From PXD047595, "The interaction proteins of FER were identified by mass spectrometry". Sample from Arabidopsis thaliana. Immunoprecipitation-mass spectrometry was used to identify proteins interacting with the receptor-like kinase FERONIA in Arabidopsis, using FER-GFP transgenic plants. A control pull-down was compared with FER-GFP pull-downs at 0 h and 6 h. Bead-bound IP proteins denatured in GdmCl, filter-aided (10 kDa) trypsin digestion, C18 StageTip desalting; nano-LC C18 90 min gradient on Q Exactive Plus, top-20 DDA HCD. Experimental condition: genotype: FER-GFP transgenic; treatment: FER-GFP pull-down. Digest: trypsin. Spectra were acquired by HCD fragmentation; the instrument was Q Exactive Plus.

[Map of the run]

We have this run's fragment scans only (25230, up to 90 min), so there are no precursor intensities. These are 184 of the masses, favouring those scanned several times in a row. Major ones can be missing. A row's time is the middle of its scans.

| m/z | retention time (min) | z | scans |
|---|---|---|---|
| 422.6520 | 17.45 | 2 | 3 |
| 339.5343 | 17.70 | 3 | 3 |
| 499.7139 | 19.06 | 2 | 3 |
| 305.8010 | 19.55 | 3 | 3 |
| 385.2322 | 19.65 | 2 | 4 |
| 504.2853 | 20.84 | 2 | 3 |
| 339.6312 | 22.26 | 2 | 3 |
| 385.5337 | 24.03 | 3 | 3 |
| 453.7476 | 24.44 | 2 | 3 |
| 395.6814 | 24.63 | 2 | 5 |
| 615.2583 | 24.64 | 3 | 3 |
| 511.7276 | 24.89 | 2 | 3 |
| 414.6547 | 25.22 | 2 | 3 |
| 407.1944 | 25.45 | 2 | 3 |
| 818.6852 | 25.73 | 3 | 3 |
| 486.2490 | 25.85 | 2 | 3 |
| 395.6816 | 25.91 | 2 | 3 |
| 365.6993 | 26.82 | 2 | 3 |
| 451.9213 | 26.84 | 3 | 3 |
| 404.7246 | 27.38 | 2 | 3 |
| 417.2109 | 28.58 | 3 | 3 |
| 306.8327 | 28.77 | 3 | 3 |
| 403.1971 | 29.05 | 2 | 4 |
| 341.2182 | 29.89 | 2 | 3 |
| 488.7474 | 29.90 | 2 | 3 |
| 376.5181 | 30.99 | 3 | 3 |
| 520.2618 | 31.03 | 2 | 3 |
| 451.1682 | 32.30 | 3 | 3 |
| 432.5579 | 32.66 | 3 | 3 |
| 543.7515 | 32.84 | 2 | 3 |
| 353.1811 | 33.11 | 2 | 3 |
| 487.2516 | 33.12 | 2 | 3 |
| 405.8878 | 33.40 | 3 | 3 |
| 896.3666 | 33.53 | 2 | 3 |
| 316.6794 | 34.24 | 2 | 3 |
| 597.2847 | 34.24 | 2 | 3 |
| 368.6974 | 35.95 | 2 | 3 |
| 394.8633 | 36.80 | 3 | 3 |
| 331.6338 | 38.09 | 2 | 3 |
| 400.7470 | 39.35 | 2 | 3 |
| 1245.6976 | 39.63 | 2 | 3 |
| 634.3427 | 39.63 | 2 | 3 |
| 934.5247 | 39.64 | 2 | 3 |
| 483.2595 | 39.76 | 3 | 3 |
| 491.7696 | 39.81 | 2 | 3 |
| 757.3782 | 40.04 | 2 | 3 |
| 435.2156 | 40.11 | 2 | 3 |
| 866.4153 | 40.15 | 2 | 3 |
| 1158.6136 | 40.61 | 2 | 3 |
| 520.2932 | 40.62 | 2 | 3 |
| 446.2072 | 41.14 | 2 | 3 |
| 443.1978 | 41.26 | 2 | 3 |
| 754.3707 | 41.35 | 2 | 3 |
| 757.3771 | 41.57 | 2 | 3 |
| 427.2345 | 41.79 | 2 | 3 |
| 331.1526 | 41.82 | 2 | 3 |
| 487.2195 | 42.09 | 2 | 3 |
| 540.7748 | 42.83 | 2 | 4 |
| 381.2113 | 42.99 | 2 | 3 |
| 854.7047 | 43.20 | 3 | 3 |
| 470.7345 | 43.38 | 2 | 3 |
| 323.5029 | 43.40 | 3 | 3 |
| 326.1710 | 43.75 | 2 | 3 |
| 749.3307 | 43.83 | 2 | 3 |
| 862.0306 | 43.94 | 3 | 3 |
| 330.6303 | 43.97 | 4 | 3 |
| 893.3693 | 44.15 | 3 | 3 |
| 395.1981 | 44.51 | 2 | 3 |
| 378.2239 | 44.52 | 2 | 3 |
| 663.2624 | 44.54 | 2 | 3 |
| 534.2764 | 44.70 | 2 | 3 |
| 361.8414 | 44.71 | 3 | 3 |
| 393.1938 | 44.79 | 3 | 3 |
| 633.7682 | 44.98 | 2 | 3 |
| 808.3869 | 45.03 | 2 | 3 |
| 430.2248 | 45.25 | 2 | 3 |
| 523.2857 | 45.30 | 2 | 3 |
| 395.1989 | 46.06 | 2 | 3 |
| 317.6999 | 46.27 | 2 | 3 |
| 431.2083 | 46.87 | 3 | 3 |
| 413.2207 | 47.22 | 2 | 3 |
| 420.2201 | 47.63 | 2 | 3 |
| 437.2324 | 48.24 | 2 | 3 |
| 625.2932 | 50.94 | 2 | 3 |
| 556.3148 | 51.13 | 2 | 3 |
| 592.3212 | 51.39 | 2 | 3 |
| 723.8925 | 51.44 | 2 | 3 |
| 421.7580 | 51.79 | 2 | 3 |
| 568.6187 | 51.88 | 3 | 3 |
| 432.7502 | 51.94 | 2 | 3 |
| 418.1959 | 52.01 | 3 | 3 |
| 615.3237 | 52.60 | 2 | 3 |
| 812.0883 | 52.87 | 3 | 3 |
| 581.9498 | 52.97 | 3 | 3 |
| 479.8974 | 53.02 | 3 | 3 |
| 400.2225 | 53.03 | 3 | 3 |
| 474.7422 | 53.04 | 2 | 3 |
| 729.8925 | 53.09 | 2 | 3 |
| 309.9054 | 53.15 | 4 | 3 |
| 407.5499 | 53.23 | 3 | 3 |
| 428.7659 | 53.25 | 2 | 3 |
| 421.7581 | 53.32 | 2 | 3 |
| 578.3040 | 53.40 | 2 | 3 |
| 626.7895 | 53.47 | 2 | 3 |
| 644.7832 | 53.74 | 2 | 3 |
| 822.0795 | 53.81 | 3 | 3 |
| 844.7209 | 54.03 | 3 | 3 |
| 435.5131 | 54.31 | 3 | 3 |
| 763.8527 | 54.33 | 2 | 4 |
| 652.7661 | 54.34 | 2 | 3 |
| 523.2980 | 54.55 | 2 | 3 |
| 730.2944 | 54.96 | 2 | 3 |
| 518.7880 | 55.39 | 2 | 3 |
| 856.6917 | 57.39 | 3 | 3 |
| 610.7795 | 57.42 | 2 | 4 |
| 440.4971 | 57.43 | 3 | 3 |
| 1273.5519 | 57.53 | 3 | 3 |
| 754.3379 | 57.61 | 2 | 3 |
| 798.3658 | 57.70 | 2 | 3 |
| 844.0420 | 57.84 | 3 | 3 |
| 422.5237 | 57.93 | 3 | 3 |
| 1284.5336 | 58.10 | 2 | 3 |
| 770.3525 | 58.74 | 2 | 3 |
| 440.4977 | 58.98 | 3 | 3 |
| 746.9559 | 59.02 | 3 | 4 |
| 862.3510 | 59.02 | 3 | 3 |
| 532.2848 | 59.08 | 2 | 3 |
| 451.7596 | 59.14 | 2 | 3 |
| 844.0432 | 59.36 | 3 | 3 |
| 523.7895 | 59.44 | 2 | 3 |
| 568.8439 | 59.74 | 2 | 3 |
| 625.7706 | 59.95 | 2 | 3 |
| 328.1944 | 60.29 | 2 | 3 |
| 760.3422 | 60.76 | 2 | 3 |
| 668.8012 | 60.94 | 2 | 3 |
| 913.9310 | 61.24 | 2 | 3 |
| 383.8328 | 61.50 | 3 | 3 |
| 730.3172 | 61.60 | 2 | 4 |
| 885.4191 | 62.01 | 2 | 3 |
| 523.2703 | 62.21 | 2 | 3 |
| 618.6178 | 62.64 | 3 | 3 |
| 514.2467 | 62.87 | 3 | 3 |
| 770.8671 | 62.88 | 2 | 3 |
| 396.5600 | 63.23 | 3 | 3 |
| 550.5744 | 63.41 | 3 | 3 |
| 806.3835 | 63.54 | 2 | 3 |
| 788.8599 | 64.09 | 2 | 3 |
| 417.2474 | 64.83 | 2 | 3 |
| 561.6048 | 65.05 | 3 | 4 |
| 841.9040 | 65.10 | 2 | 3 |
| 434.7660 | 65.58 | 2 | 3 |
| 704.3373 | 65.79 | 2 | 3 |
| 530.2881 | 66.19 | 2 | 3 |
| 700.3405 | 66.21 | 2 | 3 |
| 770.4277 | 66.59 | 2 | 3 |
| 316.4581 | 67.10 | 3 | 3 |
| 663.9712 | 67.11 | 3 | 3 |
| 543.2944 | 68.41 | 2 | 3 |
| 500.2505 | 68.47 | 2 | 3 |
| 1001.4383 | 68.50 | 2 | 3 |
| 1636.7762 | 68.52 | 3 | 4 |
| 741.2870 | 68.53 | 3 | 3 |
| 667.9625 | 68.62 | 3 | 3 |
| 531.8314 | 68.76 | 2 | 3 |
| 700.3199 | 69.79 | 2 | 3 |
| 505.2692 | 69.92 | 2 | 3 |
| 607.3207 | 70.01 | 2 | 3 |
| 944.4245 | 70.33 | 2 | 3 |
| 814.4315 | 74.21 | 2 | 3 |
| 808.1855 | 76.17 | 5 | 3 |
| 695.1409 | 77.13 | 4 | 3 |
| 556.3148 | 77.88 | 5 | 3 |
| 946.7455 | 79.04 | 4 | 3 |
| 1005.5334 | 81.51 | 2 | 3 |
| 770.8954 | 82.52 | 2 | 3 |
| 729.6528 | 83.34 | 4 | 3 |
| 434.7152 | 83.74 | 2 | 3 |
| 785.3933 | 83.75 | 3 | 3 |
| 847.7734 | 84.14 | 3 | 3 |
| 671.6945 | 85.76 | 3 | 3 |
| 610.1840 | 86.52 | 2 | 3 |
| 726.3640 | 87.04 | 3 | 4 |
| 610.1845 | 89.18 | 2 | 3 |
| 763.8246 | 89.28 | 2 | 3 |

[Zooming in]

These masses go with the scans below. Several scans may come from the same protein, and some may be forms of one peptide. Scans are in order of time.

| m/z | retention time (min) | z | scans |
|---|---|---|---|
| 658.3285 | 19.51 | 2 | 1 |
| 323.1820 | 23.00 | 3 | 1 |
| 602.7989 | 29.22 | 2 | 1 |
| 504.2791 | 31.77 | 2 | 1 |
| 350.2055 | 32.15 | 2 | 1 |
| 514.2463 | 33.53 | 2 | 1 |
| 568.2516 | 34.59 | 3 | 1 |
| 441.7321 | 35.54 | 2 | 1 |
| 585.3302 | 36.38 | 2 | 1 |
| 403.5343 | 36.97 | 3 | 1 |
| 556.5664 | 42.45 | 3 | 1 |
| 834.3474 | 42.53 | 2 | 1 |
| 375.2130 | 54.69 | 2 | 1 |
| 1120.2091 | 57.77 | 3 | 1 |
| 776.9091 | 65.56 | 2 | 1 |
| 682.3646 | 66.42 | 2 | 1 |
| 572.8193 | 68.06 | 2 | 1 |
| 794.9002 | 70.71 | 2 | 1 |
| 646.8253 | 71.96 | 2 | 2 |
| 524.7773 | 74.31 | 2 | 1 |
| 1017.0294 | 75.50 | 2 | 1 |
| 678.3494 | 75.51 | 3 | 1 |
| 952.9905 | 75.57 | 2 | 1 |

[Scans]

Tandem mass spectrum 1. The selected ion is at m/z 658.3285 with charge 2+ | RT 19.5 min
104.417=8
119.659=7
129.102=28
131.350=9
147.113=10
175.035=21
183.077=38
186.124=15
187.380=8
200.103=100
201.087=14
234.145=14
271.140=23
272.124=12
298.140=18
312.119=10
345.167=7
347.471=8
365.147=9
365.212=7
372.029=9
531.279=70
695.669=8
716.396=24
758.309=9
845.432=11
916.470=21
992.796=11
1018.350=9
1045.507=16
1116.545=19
Call: AQAEAEGKPAESK
Reliability: firm, 99%
Other contenders: none found
From: Large ribosomal subunit protein eL8y (RPL7AB, Q9LZH9)
Peak labels: 129.102 = y1-H2O+ | 147.113 = y1+ | 183.077 = b2-NH3+ | 186.124 = GK internal | 200.103 = b2+ | 201.087 = AE internal | 234.145 = y2+ | 271.140 = b3+ | 272.124 = AEA internal | 298.140 = PAE internal | 531.279 = y5+ | 716.396 = y7+ | 845.432 = y8+ | 916.470 = y9+ | 1045.507 = y10+ | 1116.545 = y11+

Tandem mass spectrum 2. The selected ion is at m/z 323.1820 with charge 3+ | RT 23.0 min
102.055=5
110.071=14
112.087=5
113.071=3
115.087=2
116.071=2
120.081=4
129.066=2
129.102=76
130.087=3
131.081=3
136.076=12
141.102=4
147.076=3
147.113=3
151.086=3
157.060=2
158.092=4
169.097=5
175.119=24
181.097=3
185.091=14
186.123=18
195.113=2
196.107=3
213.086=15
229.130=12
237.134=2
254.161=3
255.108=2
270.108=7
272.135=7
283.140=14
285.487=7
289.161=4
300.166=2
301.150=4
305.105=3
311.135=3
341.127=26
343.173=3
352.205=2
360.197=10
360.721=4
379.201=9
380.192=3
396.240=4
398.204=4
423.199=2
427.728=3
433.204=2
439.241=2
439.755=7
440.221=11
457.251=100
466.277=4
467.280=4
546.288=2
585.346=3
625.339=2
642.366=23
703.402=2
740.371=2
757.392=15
Call: IPDGKPANR
Reliability: firm, 99%
Other contenders: none found
From: Soluble inorganic pyrophosphatase 6, chloroplastic (PPA6, Q9LXC9)
Peak labels: 112.087 = R-NH3 immonium | 141.102 = PA-CO internal | 158.092 = y1-NH3+ | 169.097 = PA internal | 175.119 = y1+ | 185.091 = PD-CO internal | 186.123 = GK internal | 213.086 = PD internal | 229.130 = y4++ | 270.108 = PDG internal | 272.135 = y2-NH3+ | 283.140 = PAN internal | 285.487 = y8+++ | 289.161 = y2+ | 301.150 = DGK internal | 343.173 = y3-NH3+ | 360.197 = y3+ | 379.201 = y7++ | 398.204 = PDGK internal | 427.728 = y8++ | 439.241 = y4-H2O+ | 440.221 = y4-NH3+ | 457.251 = y4+ | 585.346 = y5+ | 625.339 = y6-NH3+ | 642.366 = y6+ | 740.371 = y7-NH3+ | 757.392 = y7+

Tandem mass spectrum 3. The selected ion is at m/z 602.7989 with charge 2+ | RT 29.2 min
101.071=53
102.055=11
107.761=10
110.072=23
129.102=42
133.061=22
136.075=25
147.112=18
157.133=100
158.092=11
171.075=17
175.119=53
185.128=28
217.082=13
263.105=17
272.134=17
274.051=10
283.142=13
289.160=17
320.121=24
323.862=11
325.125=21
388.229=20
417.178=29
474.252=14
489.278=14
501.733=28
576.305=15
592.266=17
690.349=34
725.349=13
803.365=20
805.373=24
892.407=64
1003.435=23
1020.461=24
Call: ALQSDNSTVNR
Reliability: firm, 99%
Other contenders: none found
From: Glutamine synthetase, chloroplastic/mitochondrial (GLN2, Q43127)
Peak labels: 101.071 = Q immonium | 157.133 = a2+ | 158.092 = y1-NH3+ | 175.119 = y1+ | 185.128 = b2+ | 272.134 = y2-NH3+ | 289.160 = y2+ | 388.229 = y3+ | 489.278 = y4+ | 501.733 = y9-H2O++ | 576.305 = y5+ | 690.349 = y6+ | 805.373 = y7+ | 892.407 = y8+ | 1003.435 = y9-NH3+ | 1020.461 = y9+

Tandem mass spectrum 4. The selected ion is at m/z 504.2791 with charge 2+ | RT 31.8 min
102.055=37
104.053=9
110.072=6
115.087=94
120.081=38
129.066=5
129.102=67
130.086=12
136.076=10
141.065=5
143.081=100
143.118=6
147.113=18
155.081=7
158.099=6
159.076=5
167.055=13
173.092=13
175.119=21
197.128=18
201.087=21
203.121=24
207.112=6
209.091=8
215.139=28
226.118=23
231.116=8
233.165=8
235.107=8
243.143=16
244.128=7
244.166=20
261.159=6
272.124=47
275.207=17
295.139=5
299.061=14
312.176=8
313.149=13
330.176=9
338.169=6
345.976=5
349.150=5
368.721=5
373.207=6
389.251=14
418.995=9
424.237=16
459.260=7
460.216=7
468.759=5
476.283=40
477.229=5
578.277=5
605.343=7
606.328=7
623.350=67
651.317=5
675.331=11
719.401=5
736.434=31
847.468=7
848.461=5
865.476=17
Call: AAEIFSNKK
Reliability: firm, 99%
Other contenders: none found
From: Glutamine synthetase, chloroplastic/mitochondrial (GLN2, Q43127)
Peak labels: 102.055 = E immonium | 115.087 = a2+ | 120.081 = F immonium | 129.102 = y1-H2O+ | 130.086 = y1-NH3+ | 143.081 = b2+ | 147.113 = y1+ | 173.092 = AE-CO internal | 201.087 = AE internal | 207.112 = FS-CO internal | 233.165 = IF-CO internal | 235.107 = FS internal | 243.143 = NK internal | 244.128 = a3+ | 261.159 = IF internal | 272.124 = b3+ | 275.207 = y2+ | 312.176 = y5++ | 330.176 = SNK internal | 349.150 = FSN internal | 368.721 = y6++ | 389.251 = y3+ | 424.237 = y7-H2O++ | 459.260 = y4-NH3+ | 468.759 = y8++ | 476.283 = y4+ | 605.343 = y5-H2O+ | 606.328 = y5-NH3+ | 623.350 = y5+ | 719.401 = y6-NH3+ | 736.434 = y6+ | 847.468 = y7-H2O+ | 865.476 = y7+

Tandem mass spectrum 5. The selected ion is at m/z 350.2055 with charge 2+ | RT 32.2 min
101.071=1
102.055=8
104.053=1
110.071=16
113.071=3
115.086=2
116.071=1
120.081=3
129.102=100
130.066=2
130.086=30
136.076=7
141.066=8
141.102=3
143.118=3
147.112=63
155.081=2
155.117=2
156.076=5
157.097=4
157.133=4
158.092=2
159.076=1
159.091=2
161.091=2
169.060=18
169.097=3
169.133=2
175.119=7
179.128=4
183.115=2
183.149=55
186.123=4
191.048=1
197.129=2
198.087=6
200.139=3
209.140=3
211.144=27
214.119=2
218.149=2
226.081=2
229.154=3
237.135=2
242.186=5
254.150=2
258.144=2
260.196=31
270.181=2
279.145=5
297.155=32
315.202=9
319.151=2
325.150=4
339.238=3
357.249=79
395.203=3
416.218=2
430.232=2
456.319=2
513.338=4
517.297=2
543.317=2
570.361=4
Call: EGGVPLK
Reliability: firm, 99%
Other contenders: none found
From: Elongation factor Tu, mitochondrial (TUFA, Q9ZT91)
Peak labels: 102.055 = a1+ | 129.102 = y1-H2O+ | 130.086 = y1-NH3+ | 147.112 = y1+ | 159.076 = a2+ | 169.060 = b2-H2O+ | 214.119 = GGV internal | 226.081 = b3-H2O+ | 242.186 = y2-H2O+ | 254.150 = GVP internal | 260.196 = y2+ | 325.150 = b4-H2O+ | 339.238 = y3-H2O+ | 357.249 = y3+ | 456.319 = y4+ | 513.338 = y5+ | 570.361 = y6+

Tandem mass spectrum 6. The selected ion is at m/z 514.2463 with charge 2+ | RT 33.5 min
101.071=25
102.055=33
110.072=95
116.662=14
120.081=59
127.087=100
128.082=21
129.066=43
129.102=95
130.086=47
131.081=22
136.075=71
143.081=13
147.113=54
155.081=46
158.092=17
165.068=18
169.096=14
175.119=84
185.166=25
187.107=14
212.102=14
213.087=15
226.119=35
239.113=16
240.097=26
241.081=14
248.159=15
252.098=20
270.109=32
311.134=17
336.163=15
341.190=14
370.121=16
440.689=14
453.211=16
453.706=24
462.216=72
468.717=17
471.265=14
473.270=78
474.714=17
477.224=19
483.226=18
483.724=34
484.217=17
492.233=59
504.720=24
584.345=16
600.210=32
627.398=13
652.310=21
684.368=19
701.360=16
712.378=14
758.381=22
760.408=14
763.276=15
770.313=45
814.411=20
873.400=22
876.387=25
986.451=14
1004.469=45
Call: GPDGPMPQTK
Reliability: firm, 99%
Other contenders: none found
From: Elongation factor Tu, mitochondrial (TUFA, Q9ZT91)
Peak labels: 101.071 = Q immonium | 127.087 = a2+ | 129.102 = y1-H2O+ | 130.086 = y1-NH3+ | 147.113 = y1+ | 155.081 = b2+ | 248.159 = y2+ | 252.098 = b3-H2O+ | 270.109 = b3+ | 473.270 = y4+ | 477.224 = y9-NH3++ | 701.360 = y6+ | 758.381 = y7+ | 873.400 = y8+

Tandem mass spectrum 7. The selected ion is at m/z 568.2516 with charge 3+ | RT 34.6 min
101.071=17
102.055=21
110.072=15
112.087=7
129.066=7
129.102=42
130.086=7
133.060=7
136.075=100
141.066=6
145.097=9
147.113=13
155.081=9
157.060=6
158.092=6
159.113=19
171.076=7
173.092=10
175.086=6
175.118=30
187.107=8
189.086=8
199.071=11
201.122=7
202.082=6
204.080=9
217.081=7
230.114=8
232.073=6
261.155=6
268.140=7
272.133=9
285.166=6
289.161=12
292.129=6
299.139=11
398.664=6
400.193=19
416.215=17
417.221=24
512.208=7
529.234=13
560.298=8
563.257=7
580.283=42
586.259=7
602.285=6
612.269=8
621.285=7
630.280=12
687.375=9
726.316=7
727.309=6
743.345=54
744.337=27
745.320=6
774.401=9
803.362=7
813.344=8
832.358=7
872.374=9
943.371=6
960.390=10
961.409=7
Call: QRDETNSEYYQNR
Reliability: firm, 99%
Other contenders: none found
From: Proton pump-interactor 1 (PPI1, O23144)
Peak labels: 101.071 = a1+ | 102.055 = E immonium | 112.087 = R-NH3 immonium | 136.075 = Y immonium | 158.092 = y1-NH3+ | 175.118 = y1+ | 189.086 = SE-CO internal | 199.071 = SE-H2O internal | 202.082 = NS internal | 217.081 = SE internal | 268.140 = b2-NH3+ | 272.133 = y2-NH3+ | 285.166 = b2+ | 289.161 = y2+ | 292.129 = YQ internal | 400.193 = b3+ | 417.221 = y3+ | 512.208 = b4-NH3+ | 529.234 = b4+ | 563.257 = y4-NH3+ | 580.283 = y4+ | 602.285 = a5+ | 612.269 = b5-H2O+ | 630.280 = b5+ | 726.316 = b6-H2O+ | 743.345 = y5+ | 813.344 = b7-H2O+ | 943.371 = b8-NH3+ | 960.390 = b8+

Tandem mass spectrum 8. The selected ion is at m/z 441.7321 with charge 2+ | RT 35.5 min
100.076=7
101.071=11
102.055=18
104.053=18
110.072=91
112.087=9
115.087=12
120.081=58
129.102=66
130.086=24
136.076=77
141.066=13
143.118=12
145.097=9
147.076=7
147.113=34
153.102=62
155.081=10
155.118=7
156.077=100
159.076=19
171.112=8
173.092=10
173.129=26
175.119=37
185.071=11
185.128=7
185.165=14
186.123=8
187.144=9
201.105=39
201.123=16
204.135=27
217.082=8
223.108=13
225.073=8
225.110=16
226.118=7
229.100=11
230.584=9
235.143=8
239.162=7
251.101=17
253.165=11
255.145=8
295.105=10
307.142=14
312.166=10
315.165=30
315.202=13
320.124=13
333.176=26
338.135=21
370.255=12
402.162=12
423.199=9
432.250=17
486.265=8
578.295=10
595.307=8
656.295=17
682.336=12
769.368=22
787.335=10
Call: ISSYVEGK
Reliability: firm, 99%
Other contenders: none found
From: Berberine bridge enzyme-like 8 (At1g30700, Q9SA85)
Peak labels: 102.055 = E immonium | 129.102 = y1-H2O+ | 130.086 = y1-NH3+ | 136.076 = Y immonium | 147.113 = y1+ | 173.129 = a2+ | 186.123 = y2-H2O+ | 201.123 = b2+ | 204.135 = y2+ | 315.165 = y3-H2O+ | 320.124 = SSY-H2O internal | 333.176 = y3+ | 338.135 = SSY internal | 432.250 = y4+ | 595.307 = y5+ | 682.336 = y6+ | 769.368 = y7+

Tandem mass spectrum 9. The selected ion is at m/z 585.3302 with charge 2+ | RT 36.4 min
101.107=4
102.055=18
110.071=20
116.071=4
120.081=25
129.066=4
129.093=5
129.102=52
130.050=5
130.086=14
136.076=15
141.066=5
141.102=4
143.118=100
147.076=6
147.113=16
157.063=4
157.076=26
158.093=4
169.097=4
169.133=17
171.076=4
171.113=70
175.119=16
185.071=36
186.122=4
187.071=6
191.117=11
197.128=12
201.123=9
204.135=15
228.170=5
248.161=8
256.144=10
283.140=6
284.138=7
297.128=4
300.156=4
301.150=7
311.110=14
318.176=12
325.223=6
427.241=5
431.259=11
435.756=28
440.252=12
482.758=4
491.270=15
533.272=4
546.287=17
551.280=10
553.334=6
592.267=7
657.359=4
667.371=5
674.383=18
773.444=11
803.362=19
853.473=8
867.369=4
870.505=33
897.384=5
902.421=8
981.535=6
Call: AVEPVKDINGK
Reliability: firm, 99%
Other contenders: none found
From: Kunitz trypsin inhibitor 5 (KTI5, Q9LMU2)
Peak labels: 101.107 = K immonium | 102.055 = E immonium | 129.102 = y1-H2O+ | 130.086 = y1-NH3+ | 143.118 = a2+ | 147.113 = y1+ | 169.133 = PV-CO internal | 171.113 = b2+ | 186.122 = y2-H2O+ | 197.128 = PV internal | 204.135 = y2+ | 228.170 = VK internal | 300.156 = b3+ | 301.150 = y3-NH3+ | 318.176 = y3+ | 325.223 = PVK internal | 427.241 = y8-NH3++ | 431.259 = y4+ | 435.756 = y8++ | 440.252 = PVKD internal | 491.270 = y9-H2O++ | 546.287 = y5+ | 553.334 = PVKDI internal | 657.359 = y6-NH3+ | 674.383 = y6+ | 773.444 = y7+ | 853.473 = y8-NH3+ | 870.505 = y8+ | 981.535 = y9-H2O+

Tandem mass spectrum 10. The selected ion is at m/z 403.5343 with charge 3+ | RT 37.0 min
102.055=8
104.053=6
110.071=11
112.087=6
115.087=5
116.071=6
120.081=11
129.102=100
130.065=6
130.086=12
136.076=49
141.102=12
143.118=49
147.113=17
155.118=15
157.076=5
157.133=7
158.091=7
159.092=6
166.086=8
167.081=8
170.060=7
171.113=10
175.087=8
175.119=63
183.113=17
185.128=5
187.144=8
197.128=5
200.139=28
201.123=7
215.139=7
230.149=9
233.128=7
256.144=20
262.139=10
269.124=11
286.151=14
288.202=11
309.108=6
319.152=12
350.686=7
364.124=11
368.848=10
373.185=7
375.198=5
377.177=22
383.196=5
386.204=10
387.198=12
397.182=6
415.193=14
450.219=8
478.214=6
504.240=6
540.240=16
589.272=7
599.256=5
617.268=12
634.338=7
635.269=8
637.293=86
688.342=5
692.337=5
Call: NLDTKPYSDR
Reliability: firm, 99%
Other contenders: none found
From: Glutamine synthetase, chloroplastic/mitochondrial (GLN2, Q43127)
Peak labels: 112.087 = R-NH3 immonium | 136.076 = Y immonium | 158.091 = y1-NH3+ | 175.119 = y1+ | 200.139 = a2+ | 319.152 = y5++ | 377.177 = y3+ | 383.196 = y6++ | 540.240 = y4+ | 637.293 = y5+

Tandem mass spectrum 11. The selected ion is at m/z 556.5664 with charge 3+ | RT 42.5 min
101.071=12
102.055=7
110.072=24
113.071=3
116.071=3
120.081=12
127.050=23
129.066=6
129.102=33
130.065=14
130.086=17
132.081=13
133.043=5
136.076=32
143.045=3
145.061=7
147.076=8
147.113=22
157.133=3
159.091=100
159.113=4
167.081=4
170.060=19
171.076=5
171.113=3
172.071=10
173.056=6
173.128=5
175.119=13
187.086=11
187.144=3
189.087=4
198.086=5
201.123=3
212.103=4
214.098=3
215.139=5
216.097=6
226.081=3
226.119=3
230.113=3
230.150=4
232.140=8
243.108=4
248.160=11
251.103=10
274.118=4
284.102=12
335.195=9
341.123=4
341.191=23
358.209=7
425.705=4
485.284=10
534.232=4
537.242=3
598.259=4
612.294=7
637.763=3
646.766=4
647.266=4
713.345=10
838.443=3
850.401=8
Call: GDWNGAGC[+57.0215]HTNYSTK
Reliability: firm, 99%
Other contenders: none found
From: Glutamine synthetase, chloroplastic/mitochondrial (GLN2, Q43127)
Peak labels: 101.071 = GA-CO internal | 110.072 = H immonium | 116.071 = y2-NH3++ | 129.066 = GA internal | 129.102 = y1-H2O+ | 130.086 = y1-NH3+ | 133.043 = C(cam) immonium | 136.076 = Y immonium | 145.061 = a2+ | 147.113 = y1+ | 159.091 = y3-H2O++ | 171.076 = ST-H2O internal | 172.071 = NG internal | 173.056 = b2+ | 189.087 = ST internal | 198.086 = TN-H2O internal | 216.097 = TN internal | 230.150 = y2-H2O+ | 243.108 = NGA internal | 248.160 = y2+ | 251.103 = YS internal | 335.195 = y3+ | 341.123 = b3-H2O+ | 425.705 = y7++ | 534.232 = y9++ | 598.259 = y11++ | 612.294 = y5+ | 646.766 = y12-NH3++ | 647.266 = y12-NH3++ isotope | 713.345 = y6+ | 850.401 = y7+

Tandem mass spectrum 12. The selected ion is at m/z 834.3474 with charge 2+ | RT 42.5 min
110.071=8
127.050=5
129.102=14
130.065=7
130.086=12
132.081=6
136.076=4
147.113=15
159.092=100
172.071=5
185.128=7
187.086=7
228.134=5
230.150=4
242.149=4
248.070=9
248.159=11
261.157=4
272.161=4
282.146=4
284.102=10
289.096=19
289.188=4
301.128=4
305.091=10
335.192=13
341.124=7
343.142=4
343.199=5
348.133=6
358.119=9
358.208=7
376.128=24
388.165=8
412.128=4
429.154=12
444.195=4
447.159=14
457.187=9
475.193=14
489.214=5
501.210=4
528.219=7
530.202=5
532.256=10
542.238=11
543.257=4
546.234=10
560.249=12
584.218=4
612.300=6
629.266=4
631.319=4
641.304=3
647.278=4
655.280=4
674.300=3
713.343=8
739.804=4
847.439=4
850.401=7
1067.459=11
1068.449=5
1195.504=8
Same neutral mass as scan 11, in a different charge state and at about the same time. Shared peaks include scan 11's y1+, y2+, y3+, y5+, y6+ and y7+.
Call: GDWNGAGC[+57.0215]HTNYSTK
Reliability: firm, 99%
Other contenders: none found
From: Glutamine synthetase, chloroplastic/mitochondrial (GLN2, Q43127)
Peak labels: 110.071 = H immonium | 129.102 = y1-H2O+ | 130.086 = y1-NH3+ | 136.076 = Y immonium | 147.113 = y1+ | 159.092 = W immonium | 172.071 = NG internal | 230.150 = y2-H2O+ | 248.159 = y2+ | 289.096 = AGC[+57.0215] internal | 301.128 = WN internal | 335.192 = y3+ | 341.124 = b3-H2O+ | 530.202 = b5+ | 612.300 = y5+ | 655.280 = y12++ | 713.343 = y6+ | 739.804 = y13-NH3++ | 850.401 = y7+ | 1067.459 = y9+ | 1195.504 = y11+

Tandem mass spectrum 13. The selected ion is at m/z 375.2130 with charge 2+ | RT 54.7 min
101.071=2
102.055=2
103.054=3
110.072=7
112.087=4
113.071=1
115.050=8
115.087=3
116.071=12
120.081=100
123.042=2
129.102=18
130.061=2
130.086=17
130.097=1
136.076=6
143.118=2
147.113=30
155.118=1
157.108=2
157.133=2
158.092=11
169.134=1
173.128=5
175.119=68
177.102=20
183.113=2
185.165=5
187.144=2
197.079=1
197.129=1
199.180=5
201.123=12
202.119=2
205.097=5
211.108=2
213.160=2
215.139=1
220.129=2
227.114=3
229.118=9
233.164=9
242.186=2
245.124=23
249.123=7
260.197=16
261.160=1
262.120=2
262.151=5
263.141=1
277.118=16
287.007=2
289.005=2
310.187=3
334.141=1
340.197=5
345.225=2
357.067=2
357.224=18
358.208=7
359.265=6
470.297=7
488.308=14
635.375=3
Call: GGFEVIK
Reliability: firm, 98%
Other contenders: none found
From: Glutamine synthetase, chloroplastic/mitochondrial (GLN2, Q43127)
Peak labels: 102.055 = E immonium | 115.050 = b2+ | 120.081 = F immonium | 129.102 = y1-H2O+ | 130.086 = y1-NH3+ | 147.113 = y1+ | 242.186 = y2-H2O+ | 260.197 = y2+ | 262.120 = b3+ | 334.141 = GFE internal | 359.265 = y3+ | 470.297 = y4-H2O+ | 488.308 = y4+ | 635.375 = y5+

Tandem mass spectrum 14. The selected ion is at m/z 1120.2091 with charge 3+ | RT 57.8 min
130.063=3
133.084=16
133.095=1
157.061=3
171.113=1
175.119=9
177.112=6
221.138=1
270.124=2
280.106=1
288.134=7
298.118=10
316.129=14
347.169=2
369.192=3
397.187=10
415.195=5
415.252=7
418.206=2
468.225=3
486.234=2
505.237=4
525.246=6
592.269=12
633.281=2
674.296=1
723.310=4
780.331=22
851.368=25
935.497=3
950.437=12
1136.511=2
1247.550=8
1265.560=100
Call: no reliable match

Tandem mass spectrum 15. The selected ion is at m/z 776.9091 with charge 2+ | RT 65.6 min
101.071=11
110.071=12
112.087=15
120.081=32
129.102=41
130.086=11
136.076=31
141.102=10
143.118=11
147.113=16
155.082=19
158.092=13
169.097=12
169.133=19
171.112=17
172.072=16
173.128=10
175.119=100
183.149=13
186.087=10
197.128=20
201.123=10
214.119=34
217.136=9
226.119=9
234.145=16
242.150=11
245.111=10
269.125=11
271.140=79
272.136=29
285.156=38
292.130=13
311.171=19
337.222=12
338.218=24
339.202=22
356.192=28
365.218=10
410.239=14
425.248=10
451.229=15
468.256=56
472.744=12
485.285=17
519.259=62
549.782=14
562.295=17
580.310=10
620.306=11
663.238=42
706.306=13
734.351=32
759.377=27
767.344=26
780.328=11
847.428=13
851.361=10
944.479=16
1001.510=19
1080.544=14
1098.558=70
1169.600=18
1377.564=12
Call: VNGIAPGPIGGTPGMSK
Reliability: firm, 99%
Other contenders: none found
From: Peroxisomal 2,4-dienoyl-CoA reductase [(3E)-enoyl-CoA-producing] (At3g12800, Q9LTV6)
Peak labels: 129.102 = y1-H2O+ | 130.086 = y1-NH3+ | 147.113 = y1+ | 214.119 = b2+ | 226.119 = APG internal | 234.145 = y2+ | 242.150 = GIA internal | 271.140 = b3+ | 285.156 = NGI internal | 339.202 = GIAP internal | 356.192 = NGIA internal | 365.218 = PGPI internal | 472.744 = y10++ | 519.259 = y5+ | 549.782 = y12++ | 620.306 = y6+ | 734.351 = y8+ | 847.428 = y9+ | 944.479 = y10+ | 1001.510 = y11+ | 1080.544 = y12-H2O+ | 1098.558 = y12+ | 1169.600 = y13+

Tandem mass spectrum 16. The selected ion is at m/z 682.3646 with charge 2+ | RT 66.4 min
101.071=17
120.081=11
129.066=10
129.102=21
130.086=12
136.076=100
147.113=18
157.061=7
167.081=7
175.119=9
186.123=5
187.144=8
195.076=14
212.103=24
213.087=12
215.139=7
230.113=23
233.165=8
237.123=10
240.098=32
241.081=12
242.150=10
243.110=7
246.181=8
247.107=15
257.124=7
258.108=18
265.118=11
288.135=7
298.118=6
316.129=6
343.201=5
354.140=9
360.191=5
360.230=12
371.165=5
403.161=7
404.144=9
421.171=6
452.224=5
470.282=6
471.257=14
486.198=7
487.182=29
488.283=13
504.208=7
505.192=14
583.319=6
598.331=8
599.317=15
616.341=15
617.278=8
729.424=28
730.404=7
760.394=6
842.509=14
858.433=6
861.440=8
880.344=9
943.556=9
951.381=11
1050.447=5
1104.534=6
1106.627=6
Call: QEYTLLQQNVK
Reliability: firm, 99%
Other contenders: none found
From: Glutamine synthetase, chloroplastic/mitochondrial (GLN2, Q43127)
Peak labels: 101.071 = a1+ | 129.102 = y1-H2O+ | 130.086 = y1-NH3+ | 136.076 = Y immonium | 147.113 = y1+ | 187.144 = TL-CO internal | 215.139 = TL internal | 230.113 = a2+ | 237.123 = YT-CO internal | 240.098 = b2-H2O+ | 241.081 = b2-NH3+ | 242.150 = LQ internal | 243.110 = QN internal | 246.181 = y2+ | 247.107 = YT-H2O internal | 257.124 = QQ internal | 258.108 = b2+ | 265.118 = YT internal | 343.201 = y3-NH3+ | 371.165 = QQN internal | 403.161 = b3-H2O+ | 404.144 = b3-NH3+ | 421.171 = b3+ | 471.257 = y4-NH3+ | 488.283 = y4+ | 504.208 = b4-H2O+ | 505.192 = b4-NH3+ | 599.317 = y5-NH3+ | 616.341 = y5+ | 729.424 = y6+ | 842.509 = y7+ | 858.433 = b7-H2O+ | 943.556 = y8+ | 1106.627 = y9+

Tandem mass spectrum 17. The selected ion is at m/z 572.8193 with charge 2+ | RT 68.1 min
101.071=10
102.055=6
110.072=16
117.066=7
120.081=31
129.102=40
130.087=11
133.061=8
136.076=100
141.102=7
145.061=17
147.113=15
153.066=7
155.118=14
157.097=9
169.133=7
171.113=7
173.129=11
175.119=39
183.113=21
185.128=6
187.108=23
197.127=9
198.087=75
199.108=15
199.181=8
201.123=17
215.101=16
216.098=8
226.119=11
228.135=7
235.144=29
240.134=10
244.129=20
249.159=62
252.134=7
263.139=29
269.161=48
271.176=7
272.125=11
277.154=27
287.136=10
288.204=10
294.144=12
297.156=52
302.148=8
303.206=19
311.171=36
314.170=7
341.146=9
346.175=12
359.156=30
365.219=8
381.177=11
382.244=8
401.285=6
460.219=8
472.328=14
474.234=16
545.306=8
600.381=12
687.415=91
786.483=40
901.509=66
Call: SGVDVSQALIR
Reliability: firm, 99%
Other contenders: none found
From: Zinc transporter 2 (ZIP2, Q9LTH9)
Peak labels: 101.071 = Q immonium | 117.066 = a2+ | 145.061 = b2+ | 175.119 = y1+ | 226.119 = b3-H2O+ | 244.129 = b3+ | 271.176 = y2-NH3+ | 272.125 = GVD internal | 287.136 = SQA internal | 288.204 = y2+ | 314.170 = VDV internal | 341.146 = b4-H2O+ | 359.156 = b4+ | 401.285 = y3+ | 472.328 = y4+ | 600.381 = y5+ | 687.415 = y6+ | 786.483 = y7+ | 901.509 = y8+

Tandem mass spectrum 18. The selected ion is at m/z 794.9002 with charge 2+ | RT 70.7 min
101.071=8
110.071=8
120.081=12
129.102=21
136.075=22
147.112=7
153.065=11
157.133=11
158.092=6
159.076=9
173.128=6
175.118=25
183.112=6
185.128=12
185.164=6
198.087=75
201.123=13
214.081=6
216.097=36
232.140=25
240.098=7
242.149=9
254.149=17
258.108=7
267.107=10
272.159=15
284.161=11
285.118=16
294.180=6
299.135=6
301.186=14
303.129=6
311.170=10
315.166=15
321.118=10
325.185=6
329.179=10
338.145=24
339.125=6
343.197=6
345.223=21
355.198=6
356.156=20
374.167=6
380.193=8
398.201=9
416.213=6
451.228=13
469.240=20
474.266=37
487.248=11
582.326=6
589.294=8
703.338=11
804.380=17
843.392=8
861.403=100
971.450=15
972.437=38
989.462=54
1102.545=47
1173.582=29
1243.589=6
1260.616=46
Call: GSALSALQGTNDEIGR
Reliability: firm, 99%
Other contenders: none found
From: Elongation factor Tu, mitochondrial (TUFA, Q9ZT91)
Peak labels: 101.071 = Q immonium | 157.133 = AL-CO internal | 158.092 = y1-NH3+ | 159.076 = SA internal | 173.128 = LS-CO internal | 175.118 = y1+ | 183.112 = LS-H2O internal | 185.128 = AL internal | 198.087 = b3-H2O+ | 201.123 = LS internal | 216.097 = b3+ | 232.140 = y2+ | 242.149 = LQ internal | 254.149 = SAL-H2O internal | 272.159 = SAL internal | 301.186 = a4+ | 311.170 = b4-H2O+ | 329.179 = b4+ | 343.197 = ALSA internal | 345.223 = y3+ | 398.201 = b5-H2O+ | 416.213 = b5+ | 469.240 = b6-H2O+ | 474.266 = y4+ | 487.248 = b6+ | 582.326 = b7-H2O+ | 589.294 = y5+ | 703.338 = y6+ | 804.380 = y7+ | 843.392 = y8-H2O+ | 861.403 = y8+ | 971.450 = y9-H2O+ | 972.437 = y9-NH3+ | 989.462 = y9+ | 1102.545 = y10+ | 1173.582 = y11+ | 1243.589 = y12-NH3+ | 1260.616 = y12+

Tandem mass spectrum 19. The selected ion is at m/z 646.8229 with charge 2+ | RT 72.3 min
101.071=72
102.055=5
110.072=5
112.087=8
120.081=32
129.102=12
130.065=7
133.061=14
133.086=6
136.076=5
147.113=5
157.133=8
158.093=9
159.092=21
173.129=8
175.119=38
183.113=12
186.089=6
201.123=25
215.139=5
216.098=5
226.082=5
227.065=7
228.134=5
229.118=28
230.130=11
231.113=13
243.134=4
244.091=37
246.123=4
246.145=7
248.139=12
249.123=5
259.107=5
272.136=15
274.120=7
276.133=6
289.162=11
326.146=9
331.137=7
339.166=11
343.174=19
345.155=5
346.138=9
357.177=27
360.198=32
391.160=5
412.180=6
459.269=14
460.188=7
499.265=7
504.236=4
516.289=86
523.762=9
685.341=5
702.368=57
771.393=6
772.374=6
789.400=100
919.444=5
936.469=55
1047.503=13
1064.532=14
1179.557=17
Call: IDQFSWGVANR
Reliability: firm, 99%
Other contenders: none found
From: Glutamine synthetase, chloroplastic/mitochondrial (GLN2, Q43127)
Peak labels: 101.071 = Q immonium | 112.087 = R-NH3 immonium | 120.081 = F immonium | 158.093 = y1-NH3+ | 159.092 = W immonium | 175.119 = y1+ | 186.089 = AN internal | 201.123 = a2+ | 216.098 = DQ-CO internal | 228.134 = GVA internal | 229.118 = b2+ | 244.091 = DQ internal | 246.123 = SW-CO internal | 248.139 = QF-CO internal | 272.136 = y2-NH3+ | 274.120 = SW internal | 276.133 = QF internal | 289.162 = y2+ | 339.166 = b3-H2O+ | 343.174 = y3-NH3+ | 357.177 = b3+ | 360.198 = y3+ | 391.160 = DQF internal | 459.269 = y4+ | 499.265 = y5-NH3+ | 516.289 = y5+ | 523.762 = y9-H2O++ | 685.341 = y6-NH3+ | 702.368 = y6+ | 771.393 = y7-H2O+ | 772.374 = y7-NH3+ | 789.400 = y7+ | 919.444 = y8-NH3+ | 936.469 = y8+ | 1047.503 = y9-NH3+ | 1064.532 = y9+ | 1179.557 = y10+

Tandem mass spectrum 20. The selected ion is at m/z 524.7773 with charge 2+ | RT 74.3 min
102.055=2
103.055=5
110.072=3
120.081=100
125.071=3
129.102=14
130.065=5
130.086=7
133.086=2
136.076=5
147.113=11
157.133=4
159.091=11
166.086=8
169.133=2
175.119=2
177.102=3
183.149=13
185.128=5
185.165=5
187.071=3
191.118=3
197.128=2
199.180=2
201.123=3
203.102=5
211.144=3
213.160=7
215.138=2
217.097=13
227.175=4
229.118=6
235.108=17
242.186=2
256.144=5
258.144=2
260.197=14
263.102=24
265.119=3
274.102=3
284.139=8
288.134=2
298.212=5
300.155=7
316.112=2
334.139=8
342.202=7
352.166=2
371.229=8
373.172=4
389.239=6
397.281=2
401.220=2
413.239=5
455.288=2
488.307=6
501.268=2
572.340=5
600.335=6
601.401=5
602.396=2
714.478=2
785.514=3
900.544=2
Call: KVSGEVPWF
Reliability: fair, 65%
Other contenders: something else (speculative, 35%)
From: Glutamine synthetase, chloroplastic/mitochondrial (GLN2, Q43127), if the peptide is right
Peak labels: 102.055 = E immonium | 120.081 = F immonium | 159.091 = W immonium | 166.086 = y1+ | 211.144 = b2-NH3+ | 274.102 = SGE internal | 352.166 = y2+ | 373.172 = VSGE internal | 501.268 = b5+ | 572.340 = a6+ | 600.335 = b6+

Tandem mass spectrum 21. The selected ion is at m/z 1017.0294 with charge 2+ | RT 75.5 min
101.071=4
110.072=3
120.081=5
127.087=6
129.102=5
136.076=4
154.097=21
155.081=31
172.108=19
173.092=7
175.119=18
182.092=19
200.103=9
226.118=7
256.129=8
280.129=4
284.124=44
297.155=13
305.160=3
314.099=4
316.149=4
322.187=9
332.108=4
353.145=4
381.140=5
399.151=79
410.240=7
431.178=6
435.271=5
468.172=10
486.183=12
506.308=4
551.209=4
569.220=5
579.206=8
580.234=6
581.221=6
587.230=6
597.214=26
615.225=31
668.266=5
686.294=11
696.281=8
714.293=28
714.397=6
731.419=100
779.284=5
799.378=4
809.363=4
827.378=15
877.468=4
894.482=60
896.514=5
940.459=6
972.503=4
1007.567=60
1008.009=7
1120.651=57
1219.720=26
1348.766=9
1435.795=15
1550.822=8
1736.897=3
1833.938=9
Call: QAPGEDSEVILYPQAIFR
Reliability: good, 90%
Other contenders: none found
From: Glutamine synthetase, chloroplastic/mitochondrial (GLN2, Q43127)
Peak labels: 101.071 = a1+ | 120.081 = F immonium | 127.087 = PG-CO internal | 136.076 = Y immonium | 155.081 = PG internal | 172.108 = a2+ | 175.119 = y1+ | 182.092 = b2-H2O+ | 200.103 = b2+ | 226.118 = PQ internal | 280.129 = b3-NH3+ | 284.124 = PGE internal | 297.155 = b3+ | 305.160 = y2-NH3+ | 314.099 = EDS-H2O internal | 316.149 = SEV internal | 322.187 = y2+ | 332.108 = EDS internal | 399.151 = PGED internal | 410.240 = PQAI internal | 431.178 = DSEV internal | 435.271 = y3+ | 486.183 = PGEDS internal | 506.308 = y4+ | 580.234 = b6-H2O+ | 581.221 = b6-NH3+ | 615.225 = PGEDSE internal | 714.397 = y6-NH3+ | 731.419 = y6+ | 894.482 = y7+ | 1007.567 = y8+ | 1008.009 = precursor-H2O++ | 1120.651 = y9+ | 1219.720 = y10+ | 1348.766 = y11+ | 1435.795 = y12+ | 1550.822 = y13+ | 1736.897 = y15+ | 1833.938 = y16+

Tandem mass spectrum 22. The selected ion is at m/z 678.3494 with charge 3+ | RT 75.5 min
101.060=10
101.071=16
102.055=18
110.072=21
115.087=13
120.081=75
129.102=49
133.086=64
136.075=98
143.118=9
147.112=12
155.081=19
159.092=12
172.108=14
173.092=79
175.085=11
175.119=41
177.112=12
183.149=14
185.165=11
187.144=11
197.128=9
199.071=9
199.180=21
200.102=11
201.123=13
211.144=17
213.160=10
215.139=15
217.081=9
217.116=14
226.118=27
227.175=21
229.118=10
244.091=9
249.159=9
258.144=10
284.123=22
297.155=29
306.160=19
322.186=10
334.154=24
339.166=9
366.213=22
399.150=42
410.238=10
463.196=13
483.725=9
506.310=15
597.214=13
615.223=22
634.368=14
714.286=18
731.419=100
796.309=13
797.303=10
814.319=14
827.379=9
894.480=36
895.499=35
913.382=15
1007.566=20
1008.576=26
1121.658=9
Same neutral mass as scan 21, at another charge and at about the same time. Recurring here: that scan's b2+, b3+, y1+, y2+, y4+, y6+, y7+ and y8+.
Call: QAPGEDSEVILYPQAIFR
Reliability: firm, 99%
Other contenders: none found
From: Glutamine synthetase, chloroplastic/mitochondrial (GLN2, Q43127)
Peak labels: 101.071 = a1+ | 102.055 = E immonium | 120.081 = F immonium | 136.075 = Y immonium | 172.108 = a2+ | 175.119 = y1+ | 200.102 = b2+ | 226.118 = APG internal | 284.123 = PGE internal | 297.155 = b3+ | 322.186 = y2+ | 366.213 = y6++ | 399.150 = PGED internal | 410.238 = PQAI internal | 506.310 = y4+ | 615.223 = PGEDSE internal | 634.368 = y5+ | 731.419 = y6+ | 796.309 = b8-H2O+ | 814.319 = b8+ | 894.480 = y7+ | 913.382 = b9+ | 1007.566 = y8+

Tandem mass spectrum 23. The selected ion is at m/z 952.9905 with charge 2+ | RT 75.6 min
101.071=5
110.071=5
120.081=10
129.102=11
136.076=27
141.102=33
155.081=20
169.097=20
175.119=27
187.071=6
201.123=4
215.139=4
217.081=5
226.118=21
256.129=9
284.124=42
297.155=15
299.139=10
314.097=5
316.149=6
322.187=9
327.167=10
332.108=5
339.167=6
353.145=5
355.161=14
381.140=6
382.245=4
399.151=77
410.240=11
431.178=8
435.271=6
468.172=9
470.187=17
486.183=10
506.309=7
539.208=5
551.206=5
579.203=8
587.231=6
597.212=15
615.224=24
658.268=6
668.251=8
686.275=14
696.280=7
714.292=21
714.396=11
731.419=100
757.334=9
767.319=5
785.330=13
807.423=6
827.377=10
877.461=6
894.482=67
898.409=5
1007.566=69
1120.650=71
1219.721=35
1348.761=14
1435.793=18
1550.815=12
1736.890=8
Against scan 22, the neutral mass is about 128.06 Da lighter. Recurring here: that scan's y1+, y2+, y4+, y6+, y7+ and y8+. Moved by the same mass: scan 22's b3+ to 169.097 (b2+ here), b9+ to 785.330 (b8+ here).
Call: APGEDSEVILYPQAIFR
Reliability: firm, 99%
Other contenders: none found
From: Glutamine synthetase, chloroplastic/mitochondrial (GLN2, Q43127)
Peak labels: 101.071 = Q immonium | 120.081 = F immonium | 136.076 = Y immonium | 141.102 = a2+ | 155.081 = PG internal | 169.097 = b2+ | 175.119 = y1+ | 187.071 = GE internal | 217.081 = SE internal | 226.118 = b3+ | 284.124 = PGE internal | 297.155 = PQA internal | 314.097 = EDS-H2O internal | 316.149 = SEV internal | 322.187 = y2+ | 327.167 = a4+ | 332.108 = EDS internal | 355.161 = b4+ | 399.151 = PGED internal | 410.240 = PQAI internal | 431.178 = DSEV internal | 435.271 = y3+ | 470.187 = b5+ | 486.183 = PGEDS internal | 506.309 = y4+ | 539.208 = b6-H2O+ | 615.224 = PGEDSE internal | 668.251 = b7-H2O+ | 714.396 = y6-NH3+ | 731.419 = y6+ | 757.334 = a8+ | 767.319 = b8-H2O+ | 785.330 = b8+ | 877.461 = y7-NH3+ | 894.482 = y7+ | 898.409 = b9+ | 1007.566 = y8+ | 1120.650 = y9+ | 1219.721 = y10+ | 1348.761 = y11+ | 1435.793 = y12+ | 1550.815 = y13+ | 1736.890 = y15+

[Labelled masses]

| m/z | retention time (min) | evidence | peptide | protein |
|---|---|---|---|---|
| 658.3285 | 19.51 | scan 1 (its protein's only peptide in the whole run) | AQAEAEGKPAESK | RPL7AB (rests on one peptide) |
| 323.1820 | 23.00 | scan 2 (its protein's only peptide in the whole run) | IPDGKPANR | PPA6 (rests on one peptide) |
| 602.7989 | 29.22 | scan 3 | ALQSDNSTVNR | GLN2 |
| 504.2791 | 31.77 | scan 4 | AAEIFSNKK | GLN2 |
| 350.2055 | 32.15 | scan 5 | EGGVPLK | TUFA |
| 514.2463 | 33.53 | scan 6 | GPDGPMPQTK | TUFA |
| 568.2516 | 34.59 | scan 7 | QRDETNSEYYQNR | PPI1 |
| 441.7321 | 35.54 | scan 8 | ISSYVEGK | At1g30700 |
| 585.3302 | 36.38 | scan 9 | AVEPVKDINGK | KTI5 |
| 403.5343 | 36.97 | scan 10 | NLDTKPYSDR | GLN2 |
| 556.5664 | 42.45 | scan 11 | GDWNGAGC[+57.0215]HTNYSTK | GLN2 |
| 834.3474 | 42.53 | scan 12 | GDWNGAGC[+57.0215]HTNYSTK | GLN2 |
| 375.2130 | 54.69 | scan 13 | GGFEVIK | GLN2 |
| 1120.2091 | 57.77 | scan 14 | no label | - |
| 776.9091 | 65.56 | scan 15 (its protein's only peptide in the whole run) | VNGIAPGPIGGTPGMSK | At3g12800 (rests on one peptide) |
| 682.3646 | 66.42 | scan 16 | QEYTLLQQNVK | GLN2 |
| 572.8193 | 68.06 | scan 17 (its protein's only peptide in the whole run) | SGVDVSQALIR | ZIP2 (rests on one peptide) |
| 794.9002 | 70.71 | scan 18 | GSALSALQGTNDEIGR | TUFA |
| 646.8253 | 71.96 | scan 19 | IDQFSWGVANR | GLN2 |
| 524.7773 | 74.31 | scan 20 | KVSGEVPWF (uncertain) | GLN2, if the peptide is right |
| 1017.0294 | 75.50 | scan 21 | QAPGEDSEVILYPQAIFR | GLN2 |
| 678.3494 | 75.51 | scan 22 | QAPGEDSEVILYPQAIFR | GLN2 |
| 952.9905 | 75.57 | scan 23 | APGEDSEVILYPQAIFR | GLN2 |

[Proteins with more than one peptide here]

- Scans 3, 4, 10, 11, 12, 13, 16, 19, 21, 22 and 23: 9 peptides of Glutamine synthetase, chloroplastic/mitochondrial (GLN2, Q43127). These scans cover residues 51-61, 67-76, 120-137, 168-176, 188-198, 299-313, 319-325 and 359-369 of its 430 residues. Scan 20 may belong here too.
- Scans 5, 6 and 18: 3 peptides of Elongation factor Tu, mitochondrial (TUFA, Q9ZT91). These scans cover residues 163-172, 228-243 and 307-313 of its 454 residues.